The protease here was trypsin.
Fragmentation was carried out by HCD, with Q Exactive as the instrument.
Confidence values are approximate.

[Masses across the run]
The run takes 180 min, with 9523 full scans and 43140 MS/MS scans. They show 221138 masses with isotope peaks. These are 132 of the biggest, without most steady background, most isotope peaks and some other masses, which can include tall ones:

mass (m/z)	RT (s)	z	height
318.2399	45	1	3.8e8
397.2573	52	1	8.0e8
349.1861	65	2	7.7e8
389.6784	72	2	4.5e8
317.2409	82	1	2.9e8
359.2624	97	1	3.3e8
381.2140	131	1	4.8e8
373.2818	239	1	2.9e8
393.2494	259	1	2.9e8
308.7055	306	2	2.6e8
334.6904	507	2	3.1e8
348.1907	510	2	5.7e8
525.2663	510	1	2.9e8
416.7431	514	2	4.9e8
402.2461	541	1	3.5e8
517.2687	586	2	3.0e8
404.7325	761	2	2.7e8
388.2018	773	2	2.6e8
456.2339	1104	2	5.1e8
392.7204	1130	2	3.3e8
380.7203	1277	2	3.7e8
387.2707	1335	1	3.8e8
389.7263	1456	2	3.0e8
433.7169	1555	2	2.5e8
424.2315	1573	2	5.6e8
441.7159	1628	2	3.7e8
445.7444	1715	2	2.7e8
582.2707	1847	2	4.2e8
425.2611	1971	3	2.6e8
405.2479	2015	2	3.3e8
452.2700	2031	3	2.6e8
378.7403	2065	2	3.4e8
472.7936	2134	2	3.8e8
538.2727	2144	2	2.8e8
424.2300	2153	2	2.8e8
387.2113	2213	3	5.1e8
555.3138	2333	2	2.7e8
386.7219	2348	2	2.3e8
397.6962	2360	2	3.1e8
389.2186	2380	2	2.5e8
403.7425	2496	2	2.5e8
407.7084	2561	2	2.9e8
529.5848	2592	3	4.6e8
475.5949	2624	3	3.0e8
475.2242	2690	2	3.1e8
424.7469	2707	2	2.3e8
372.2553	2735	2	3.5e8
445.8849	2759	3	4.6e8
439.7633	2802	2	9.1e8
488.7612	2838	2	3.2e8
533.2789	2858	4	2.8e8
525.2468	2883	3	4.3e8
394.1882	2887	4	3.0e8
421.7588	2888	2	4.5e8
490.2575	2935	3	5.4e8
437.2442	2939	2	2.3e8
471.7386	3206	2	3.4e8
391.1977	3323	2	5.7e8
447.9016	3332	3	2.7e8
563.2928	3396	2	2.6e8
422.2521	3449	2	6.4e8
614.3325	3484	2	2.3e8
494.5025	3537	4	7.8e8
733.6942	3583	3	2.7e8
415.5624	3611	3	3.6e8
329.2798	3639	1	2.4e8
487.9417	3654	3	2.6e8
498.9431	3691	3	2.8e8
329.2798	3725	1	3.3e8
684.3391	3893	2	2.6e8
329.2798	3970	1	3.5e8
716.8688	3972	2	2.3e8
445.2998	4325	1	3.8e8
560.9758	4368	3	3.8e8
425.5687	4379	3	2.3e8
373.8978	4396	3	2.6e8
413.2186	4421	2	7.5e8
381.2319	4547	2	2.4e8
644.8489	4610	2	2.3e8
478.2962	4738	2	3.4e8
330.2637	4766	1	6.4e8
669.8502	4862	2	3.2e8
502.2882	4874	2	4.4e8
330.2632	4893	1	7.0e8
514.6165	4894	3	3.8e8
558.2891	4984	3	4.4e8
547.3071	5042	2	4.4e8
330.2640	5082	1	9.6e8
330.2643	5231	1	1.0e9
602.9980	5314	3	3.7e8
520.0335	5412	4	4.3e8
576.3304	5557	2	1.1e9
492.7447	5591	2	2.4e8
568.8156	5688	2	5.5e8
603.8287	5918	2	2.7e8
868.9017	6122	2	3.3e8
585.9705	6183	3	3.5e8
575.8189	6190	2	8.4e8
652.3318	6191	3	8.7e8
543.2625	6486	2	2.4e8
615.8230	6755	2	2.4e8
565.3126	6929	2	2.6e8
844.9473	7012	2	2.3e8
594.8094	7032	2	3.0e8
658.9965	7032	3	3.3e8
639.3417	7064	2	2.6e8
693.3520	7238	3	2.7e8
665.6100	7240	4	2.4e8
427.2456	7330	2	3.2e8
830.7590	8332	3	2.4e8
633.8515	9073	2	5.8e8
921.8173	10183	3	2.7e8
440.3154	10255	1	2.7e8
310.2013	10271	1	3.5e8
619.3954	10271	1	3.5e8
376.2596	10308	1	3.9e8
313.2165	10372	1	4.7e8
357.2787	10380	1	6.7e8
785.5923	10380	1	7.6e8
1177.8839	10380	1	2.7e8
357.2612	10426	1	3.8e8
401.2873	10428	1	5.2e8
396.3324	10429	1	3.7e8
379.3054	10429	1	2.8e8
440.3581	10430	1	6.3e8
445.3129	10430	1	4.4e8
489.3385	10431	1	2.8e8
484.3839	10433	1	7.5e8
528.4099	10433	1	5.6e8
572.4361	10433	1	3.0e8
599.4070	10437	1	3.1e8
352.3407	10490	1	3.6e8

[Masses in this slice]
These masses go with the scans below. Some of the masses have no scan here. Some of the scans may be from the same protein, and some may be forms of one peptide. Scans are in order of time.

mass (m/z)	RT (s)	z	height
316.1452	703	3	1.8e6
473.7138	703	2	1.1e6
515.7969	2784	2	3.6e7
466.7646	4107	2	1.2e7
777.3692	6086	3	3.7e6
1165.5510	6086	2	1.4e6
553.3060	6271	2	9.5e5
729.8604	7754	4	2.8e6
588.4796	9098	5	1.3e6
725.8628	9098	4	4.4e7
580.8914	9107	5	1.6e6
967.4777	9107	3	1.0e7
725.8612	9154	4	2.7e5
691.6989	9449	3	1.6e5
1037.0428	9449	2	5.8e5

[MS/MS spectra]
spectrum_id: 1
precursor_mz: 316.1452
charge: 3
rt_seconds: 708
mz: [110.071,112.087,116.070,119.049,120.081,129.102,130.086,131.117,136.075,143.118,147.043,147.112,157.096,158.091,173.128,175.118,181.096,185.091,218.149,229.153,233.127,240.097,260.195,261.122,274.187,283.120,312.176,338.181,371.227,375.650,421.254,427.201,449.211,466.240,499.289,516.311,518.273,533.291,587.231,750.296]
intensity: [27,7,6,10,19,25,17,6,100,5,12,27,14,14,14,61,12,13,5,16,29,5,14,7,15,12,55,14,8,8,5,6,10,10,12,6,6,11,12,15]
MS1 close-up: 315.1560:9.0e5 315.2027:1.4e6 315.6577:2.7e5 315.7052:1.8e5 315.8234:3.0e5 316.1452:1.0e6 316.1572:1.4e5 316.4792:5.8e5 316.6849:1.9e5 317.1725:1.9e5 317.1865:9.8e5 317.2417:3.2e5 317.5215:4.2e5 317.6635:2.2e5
Ions assigned: {"y1": 175.12, "y2": 312.18, "y3": 427.20, "y4": 587.23, "y5": 750.30, "y5++": 375.65, "y6+++": 283.12, "y1-NH3": 158.09, "internal-PY-CO": 233.13, "internal-PY": 261.12, "imm. H": 110.07, "imm. R-NH3": 112.09, "imm. Y": 136.08}
Candidate: VPYC[Carbamidomethyl]DHR (very strong)

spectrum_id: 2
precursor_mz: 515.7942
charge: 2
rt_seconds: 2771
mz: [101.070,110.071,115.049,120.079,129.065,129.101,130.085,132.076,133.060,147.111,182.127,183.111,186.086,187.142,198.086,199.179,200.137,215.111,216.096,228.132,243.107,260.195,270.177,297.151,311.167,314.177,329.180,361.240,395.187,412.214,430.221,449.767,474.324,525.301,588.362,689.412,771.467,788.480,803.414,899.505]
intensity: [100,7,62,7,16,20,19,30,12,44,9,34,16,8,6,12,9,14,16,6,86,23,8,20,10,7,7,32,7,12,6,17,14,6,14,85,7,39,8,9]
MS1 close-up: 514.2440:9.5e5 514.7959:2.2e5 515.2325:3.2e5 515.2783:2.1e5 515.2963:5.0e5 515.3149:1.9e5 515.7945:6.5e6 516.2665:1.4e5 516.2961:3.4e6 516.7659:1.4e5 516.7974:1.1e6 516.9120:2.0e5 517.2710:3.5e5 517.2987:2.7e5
Ions assigned: {"y1": 147.11, "y2": 260.20, "y3": 361.24, "y4": 474.32, "y5": 588.36, "y6": 689.41, "y7": 788.48, "b2": 115.05, "b3": 243.11, "y1-H2O": 129.10, "y1-NH3": 130.09, "y8-NH3": 899.51, "y8-H2O++": 449.77, "a3": 215.11, "internal-GQ": 186.09, "internal-TN-H2O": 198.09, "internal-QV-CO": 200.14, "internal-TN": 216.10, "internal-QV": 228.13, "internal-QVT-H2O": 311.17, "internal-QVT": 329.18, "imm. Q": 101.07}
Candidate: GGQVTNLTLK (very strong)

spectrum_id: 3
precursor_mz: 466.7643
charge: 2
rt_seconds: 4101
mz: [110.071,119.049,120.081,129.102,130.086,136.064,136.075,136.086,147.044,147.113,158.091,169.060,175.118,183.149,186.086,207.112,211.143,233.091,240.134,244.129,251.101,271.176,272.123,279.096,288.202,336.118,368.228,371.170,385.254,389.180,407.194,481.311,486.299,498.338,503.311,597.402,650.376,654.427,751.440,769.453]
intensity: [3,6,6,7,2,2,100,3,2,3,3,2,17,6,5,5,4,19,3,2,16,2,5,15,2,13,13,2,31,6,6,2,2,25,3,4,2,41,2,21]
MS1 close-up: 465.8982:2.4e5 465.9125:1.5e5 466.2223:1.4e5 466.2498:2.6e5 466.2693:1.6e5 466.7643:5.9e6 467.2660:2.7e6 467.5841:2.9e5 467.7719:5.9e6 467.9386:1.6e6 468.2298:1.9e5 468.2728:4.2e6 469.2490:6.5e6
Ions assigned: {"y1": 175.12, "y2": 288.20, "y3": 385.25, "y4": 498.34, "y5": 597.40, "y6": 654.43, "y7": 769.45, "b2": 279.10, "b3": 336.12, "y1-NH3": 158.09, "y2-NH3": 271.18, "y3-NH3": 368.23, "y4-NH3": 481.31, "y7-H2O": 751.44, "a2": 251.10, "internal-IP-CO": 183.15, "internal-IP": 211.14, "internal-DGV": 272.12, "imm. Y": 136.08}
Candidate: YDGVIPIR (very strong)

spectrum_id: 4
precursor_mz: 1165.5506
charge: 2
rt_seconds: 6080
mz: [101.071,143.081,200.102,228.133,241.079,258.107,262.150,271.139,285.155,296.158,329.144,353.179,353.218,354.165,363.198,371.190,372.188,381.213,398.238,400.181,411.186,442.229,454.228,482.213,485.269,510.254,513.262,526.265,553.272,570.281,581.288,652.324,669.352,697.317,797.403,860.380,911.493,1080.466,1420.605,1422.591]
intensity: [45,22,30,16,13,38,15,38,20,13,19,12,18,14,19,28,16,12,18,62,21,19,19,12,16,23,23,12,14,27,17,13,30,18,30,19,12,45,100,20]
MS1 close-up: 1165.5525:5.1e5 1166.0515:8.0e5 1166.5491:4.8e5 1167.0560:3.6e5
Ions assigned: {"y2": 262.15, "y3": 363.20, "y4": 526.27, "y6": 697.32, "y7": 860.38, "y9": 1080.47, "y12": 1420.61, "b2": 143.08, "b3": 271.14, "b4": 400.18, "b5": 513.26, "b6": 570.28, "b7": 669.35, "b8": 797.40, "b7-NH3": 652.32, "a4": 372.19, "a5": 485.27, "internal-AQ": 200.10, "internal-VQ": 228.13, "internal-QE": 258.11, "internal-GVQ": 285.16, "internal-AQE": 329.14, "internal-QEL-H2O": 353.18, "internal-QEL": 371.19, "internal-LGVQ": 398.24, "internal-AQEL": 442.23, "internal-IPQD": 454.23, "imm. Q": 101.07}
Candidate: AAQELGVQIPQDGYYGNYTSR (very strong)

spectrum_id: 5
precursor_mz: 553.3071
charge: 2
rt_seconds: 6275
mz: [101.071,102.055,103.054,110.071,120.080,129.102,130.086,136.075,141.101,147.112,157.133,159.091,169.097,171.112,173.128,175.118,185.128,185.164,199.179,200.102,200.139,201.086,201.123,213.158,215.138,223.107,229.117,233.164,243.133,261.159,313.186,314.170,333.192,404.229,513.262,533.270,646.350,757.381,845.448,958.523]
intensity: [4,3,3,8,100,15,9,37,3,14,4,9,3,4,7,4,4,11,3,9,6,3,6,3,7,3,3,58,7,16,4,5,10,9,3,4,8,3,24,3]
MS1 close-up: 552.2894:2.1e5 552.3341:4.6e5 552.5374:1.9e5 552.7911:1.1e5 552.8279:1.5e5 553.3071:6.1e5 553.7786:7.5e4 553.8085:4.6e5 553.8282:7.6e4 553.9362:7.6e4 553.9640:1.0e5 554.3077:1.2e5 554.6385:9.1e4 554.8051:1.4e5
Ions assigned: {"y1": 147.11, "y2": 333.19, "y3": 404.23, "y4": 533.27, "y5": 646.35, "y7": 845.45, "y8": 958.52, "b2": 261.16, "y1-H2O": 129.10, "y1-NH3": 130.09, "y6-NH3": 757.38, "a2": 233.16, "internal-LA-CO": 157.13, "internal-LA": 185.13, "internal-AQ": 200.10, "internal-EA": 201.09, "internal-LE-CO": 215.14, "internal-LE": 243.13, "internal-LAQ": 313.19, "internal-LEA": 314.17, "imm. Q": 101.07, "imm. E": 102.06, "imm. F": 120.08, "imm. W": 159.09}
Candidate: FLAQLEAWK (very strong)

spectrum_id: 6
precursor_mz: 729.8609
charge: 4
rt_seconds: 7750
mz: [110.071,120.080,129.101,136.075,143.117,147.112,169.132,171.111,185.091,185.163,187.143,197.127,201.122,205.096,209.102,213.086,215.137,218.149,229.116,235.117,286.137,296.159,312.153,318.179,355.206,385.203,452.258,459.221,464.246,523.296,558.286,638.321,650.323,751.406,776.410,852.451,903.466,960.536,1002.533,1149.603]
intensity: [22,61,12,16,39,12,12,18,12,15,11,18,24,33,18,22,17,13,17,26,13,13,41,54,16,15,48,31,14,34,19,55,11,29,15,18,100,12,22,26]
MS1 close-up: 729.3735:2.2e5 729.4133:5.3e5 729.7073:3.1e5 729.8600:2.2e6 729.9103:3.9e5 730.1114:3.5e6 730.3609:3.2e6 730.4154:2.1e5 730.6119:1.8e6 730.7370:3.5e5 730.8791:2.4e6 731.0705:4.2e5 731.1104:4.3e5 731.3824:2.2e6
Ions assigned: {"y1": 147.11, "y2": 218.15, "y3": 355.21, "y4": 452.26, "y5": 523.30, "y6": 638.32, "y7": 751.41, "y8": 852.45, "b2": 205.10, "b3": 318.18, "y1-H2O": 129.10, "y2-NH3": 201.12, "internal-GI-CO": 143.12, "internal-GI": 171.11, "internal-TI-CO": 187.14, "internal-TI-H2O": 197.13, "internal-HA": 209.10, "internal-TI": 215.14, "internal-VE": 229.12, "internal-PH": 235.12, "internal-VEG": 286.14, "imm. H": 110.07, "imm. F": 120.08, "imm. Y": 136.08}
Candidate: FGIVEGLM[Oxidation]TTIHAYTGDQNTLDAPHAK (strong)

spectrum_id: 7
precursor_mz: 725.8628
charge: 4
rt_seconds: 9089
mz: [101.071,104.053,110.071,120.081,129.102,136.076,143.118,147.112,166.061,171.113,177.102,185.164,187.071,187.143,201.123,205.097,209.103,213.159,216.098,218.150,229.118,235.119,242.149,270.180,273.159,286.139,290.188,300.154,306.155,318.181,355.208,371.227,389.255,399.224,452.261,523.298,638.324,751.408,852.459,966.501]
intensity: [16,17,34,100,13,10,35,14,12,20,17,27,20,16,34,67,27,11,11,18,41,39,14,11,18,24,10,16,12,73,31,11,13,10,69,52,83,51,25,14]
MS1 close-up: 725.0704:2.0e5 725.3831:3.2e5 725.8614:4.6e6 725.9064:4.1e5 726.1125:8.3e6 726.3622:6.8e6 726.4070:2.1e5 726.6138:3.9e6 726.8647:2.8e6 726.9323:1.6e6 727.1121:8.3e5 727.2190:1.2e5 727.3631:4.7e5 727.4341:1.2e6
Relative to scan 6, the neutral mass is about 15.99 Da lighter. Shared peaks include scan 6's y1, y2, y3, y4, y5, y6, y7 and y8.
Ions assigned: {"y1": 147.11, "y2": 218.15, "y3": 355.21, "y4": 452.26, "y5": 523.30, "y6": 638.32, "y7": 751.41, "y8": 852.46, "y9": 966.50, "b2": 205.10, "b3": 318.18, "y1-H2O": 129.10, "y2-NH3": 201.12, "a2": 177.10, "a3": 290.19, "internal-GI-CO": 143.12, "internal-GI": 171.11, "internal-IV-CO": 185.16, "internal-EG": 187.07, "internal-HA": 209.10, "internal-IV": 213.16, "internal-NT": 216.10, "internal-VE": 229.12, "internal-PH": 235.12, "internal-GIV": 270.18, "internal-VEG": 286.14, "internal-EGL": 300.15, "internal-APH": 306.16, "internal-GIVE": 399.22, "imm. Q": 101.07, "imm. M": 104.05, "imm. H": 110.07, "imm. F": 120.08, "imm. Y": 136.08}
Candidate: FGIVEGLMTTIHAYTGDQNTLDAPHAK (strong)

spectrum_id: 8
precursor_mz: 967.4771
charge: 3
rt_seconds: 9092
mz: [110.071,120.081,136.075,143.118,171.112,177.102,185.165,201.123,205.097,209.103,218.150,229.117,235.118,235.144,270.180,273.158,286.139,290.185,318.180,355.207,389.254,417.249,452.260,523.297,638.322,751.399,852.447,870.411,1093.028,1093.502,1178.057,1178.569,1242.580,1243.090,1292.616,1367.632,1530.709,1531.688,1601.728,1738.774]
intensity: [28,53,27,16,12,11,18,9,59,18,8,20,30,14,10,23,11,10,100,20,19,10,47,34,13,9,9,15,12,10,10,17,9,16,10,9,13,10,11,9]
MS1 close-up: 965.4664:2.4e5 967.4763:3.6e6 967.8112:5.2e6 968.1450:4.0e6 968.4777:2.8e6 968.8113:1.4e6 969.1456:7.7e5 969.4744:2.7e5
The same neutral mass as scan 7, at another charge and at about the same time. Recurring here: scan 7's b3, y2, y3, y4, y5, y6, y7 and y8.
Ions assigned: {"y2": 218.15, "y3": 355.21, "y4": 452.26, "y5": 523.30, "y6": 638.32, "y7": 751.40, "y8": 852.45, "y13": 1367.63, "y14": 1530.71, "y15": 1601.73, "y16": 1738.77, "y20++": 1093.03, "y22++": 1178.06, "y23++": 1242.58, "b2": 205.10, "b3": 318.18, "b4": 417.25, "y2-NH3": 201.12, "a2": 177.10, "a3": 290.19, "a4": 389.25, "internal-GI-CO": 143.12, "internal-GI": 171.11, "internal-HA": 209.10, "internal-VE": 229.12, "internal-PH": 235.12, "internal-GIV": 270.18, "internal-VEG": 286.14, "imm. H": 110.07, "imm. F": 120.08, "imm. Y": 136.08, "y22++ M+1": 1178.57, "y23++ M+1": 1243.09}
Candidate: FGIVEGLMTTIHAYTGDQNTLDAPHAK (very strong)

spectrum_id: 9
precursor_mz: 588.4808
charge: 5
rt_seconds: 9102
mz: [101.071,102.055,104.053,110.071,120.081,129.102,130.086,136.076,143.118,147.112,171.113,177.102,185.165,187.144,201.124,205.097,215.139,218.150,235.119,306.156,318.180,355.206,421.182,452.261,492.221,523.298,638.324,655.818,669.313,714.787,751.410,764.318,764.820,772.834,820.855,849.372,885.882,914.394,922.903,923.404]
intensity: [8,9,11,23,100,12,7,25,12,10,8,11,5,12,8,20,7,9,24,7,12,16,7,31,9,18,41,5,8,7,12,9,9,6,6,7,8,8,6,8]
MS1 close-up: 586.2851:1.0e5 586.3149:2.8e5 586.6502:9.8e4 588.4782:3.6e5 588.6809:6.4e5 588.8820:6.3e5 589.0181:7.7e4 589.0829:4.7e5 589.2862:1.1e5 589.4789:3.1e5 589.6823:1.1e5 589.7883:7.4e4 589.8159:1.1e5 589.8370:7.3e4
Ions assigned: {"y1": 147.11, "y2": 218.15, "y3": 355.21, "y4": 452.26, "y5": 523.30, "y6": 638.32, "y7": 751.41, "b2": 205.10, "b3": 318.18, "b12++": 669.31, "b17++": 922.90, "y1-H2O": 129.10, "y1-NH3": 130.09, "y2-NH3": 201.12, "a2": 177.10, "internal-GI-CO": 143.12, "internal-GI": 171.11, "internal-TI-CO": 187.14, "internal-TI": 215.14, "internal-PH": 235.12, "internal-APH": 306.16, "internal-DAPH": 421.18, "imm. Q": 101.07, "imm. M": 104.05, "imm. H": 110.07, "imm. F": 120.08, "imm. Y": 136.08, "b17++ M+1": 923.40}
Candidate: FGIVEGLMTTIHAYTGDQNTLDAPHAK and a calcium ion in place of two protons (+37.947 Da), position not fixed by the fragments (weak)

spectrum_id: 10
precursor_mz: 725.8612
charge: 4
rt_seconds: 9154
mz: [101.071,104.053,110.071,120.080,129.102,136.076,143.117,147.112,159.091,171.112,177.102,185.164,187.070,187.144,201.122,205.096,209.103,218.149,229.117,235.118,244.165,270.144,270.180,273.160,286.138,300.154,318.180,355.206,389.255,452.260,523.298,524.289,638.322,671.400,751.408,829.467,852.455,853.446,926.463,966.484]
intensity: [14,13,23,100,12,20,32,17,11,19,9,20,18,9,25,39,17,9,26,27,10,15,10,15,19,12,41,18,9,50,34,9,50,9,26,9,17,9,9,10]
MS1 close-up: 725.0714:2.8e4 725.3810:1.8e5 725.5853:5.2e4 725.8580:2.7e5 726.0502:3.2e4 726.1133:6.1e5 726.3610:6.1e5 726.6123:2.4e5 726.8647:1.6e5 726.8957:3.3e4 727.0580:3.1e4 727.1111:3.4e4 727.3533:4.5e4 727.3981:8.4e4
Same neutral mass as scan 8, at another charge. The peaks in common include scan 8's b3, y2, y3, y4, y5, y6, y7 and y8.
Ions assigned: {"y1": 147.11, "y2": 218.15, "y3": 355.21, "y4": 452.26, "y5": 523.30, "y6": 638.32, "y7": 751.41, "y8": 852.46, "y9": 966.48, "b2": 205.10, "b3": 318.18, "y1-H2O": 129.10, "y2-NH3": 201.12, "a2": 177.10, "internal-GI-CO": 143.12, "internal-GI": 171.11, "internal-EG": 187.07, "internal-HA": 209.10, "internal-VE": 229.12, "internal-PH": 235.12, "internal-GIV": 270.18, "internal-VEG": 286.14, "internal-EGL": 300.15, "imm. Q": 101.07, "imm. M": 104.05, "imm. H": 110.07, "imm. F": 120.08, "imm. Y": 136.08}
Candidate: FGIVEGLMTTIHAYTGDQNTLDAPHAK (strong)

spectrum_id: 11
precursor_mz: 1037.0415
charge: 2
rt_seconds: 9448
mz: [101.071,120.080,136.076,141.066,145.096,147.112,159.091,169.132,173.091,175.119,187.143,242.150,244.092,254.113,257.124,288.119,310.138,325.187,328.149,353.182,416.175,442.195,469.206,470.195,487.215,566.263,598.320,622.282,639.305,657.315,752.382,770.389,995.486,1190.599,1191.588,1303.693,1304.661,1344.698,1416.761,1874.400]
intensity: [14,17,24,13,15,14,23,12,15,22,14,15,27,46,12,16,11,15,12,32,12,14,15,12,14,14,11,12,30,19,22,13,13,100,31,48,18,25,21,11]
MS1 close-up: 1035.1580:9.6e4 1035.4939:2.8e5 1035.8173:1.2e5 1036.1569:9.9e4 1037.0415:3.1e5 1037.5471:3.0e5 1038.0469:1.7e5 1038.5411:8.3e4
Ions assigned: {"y1": 175.12, "y4": 566.26, "y10": 1190.60, "y11": 1303.69, "y12": 1416.76, "b2": 173.09, "b3": 288.12, "b4": 416.18, "b5": 487.22, "b7": 657.32, "b8": 770.39, "b5-H2O": 469.21, "b5-NH3": 470.20, "b7-H2O": 639.31, "b8-H2O": 752.38, "a2": 145.10, "internal-AGL": 242.15, "internal-DQ": 244.09, "internal-QAG": 257.12, "imm. Q": 101.07, "imm. F": 120.08}
Candidate: TADQAGLIIPVEISVFEDR (very strong)

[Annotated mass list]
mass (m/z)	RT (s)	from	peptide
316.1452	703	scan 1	VPYC[Carbamidomethyl]DHR
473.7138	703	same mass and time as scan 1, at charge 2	VPYC[Carbamidomethyl]DHR
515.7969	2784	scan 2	GGQVTNLTLK
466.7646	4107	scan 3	YDGVIPIR
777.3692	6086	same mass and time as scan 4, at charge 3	AAQELGVQIPQDGYYGNYTSR
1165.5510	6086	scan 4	AAQELGVQIPQDGYYGNYTSR
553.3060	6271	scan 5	FLAQLEAWK
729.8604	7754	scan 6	FGIVEGLM[Oxidation]TTIHAYTGDQNTLDAPHAK
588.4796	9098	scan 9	FGIVEGLMTTIHAYTGDQNTLDAPHAK, carrying a calcium ion in place of two protons (+37.947 Da) at an undetermined site (only a guess)
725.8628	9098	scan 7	FGIVEGLMTTIHAYTGDQNTLDAPHAK
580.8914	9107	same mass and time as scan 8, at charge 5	FGIVEGLMTTIHAYTGDQNTLDAPHAK
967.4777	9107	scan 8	FGIVEGLMTTIHAYTGDQNTLDAPHAK
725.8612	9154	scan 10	FGIVEGLMTTIHAYTGDQNTLDAPHAK
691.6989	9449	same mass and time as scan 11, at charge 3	TADQAGLIIPVEISVFEDR
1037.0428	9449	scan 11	TADQAGLIIPVEISVFEDR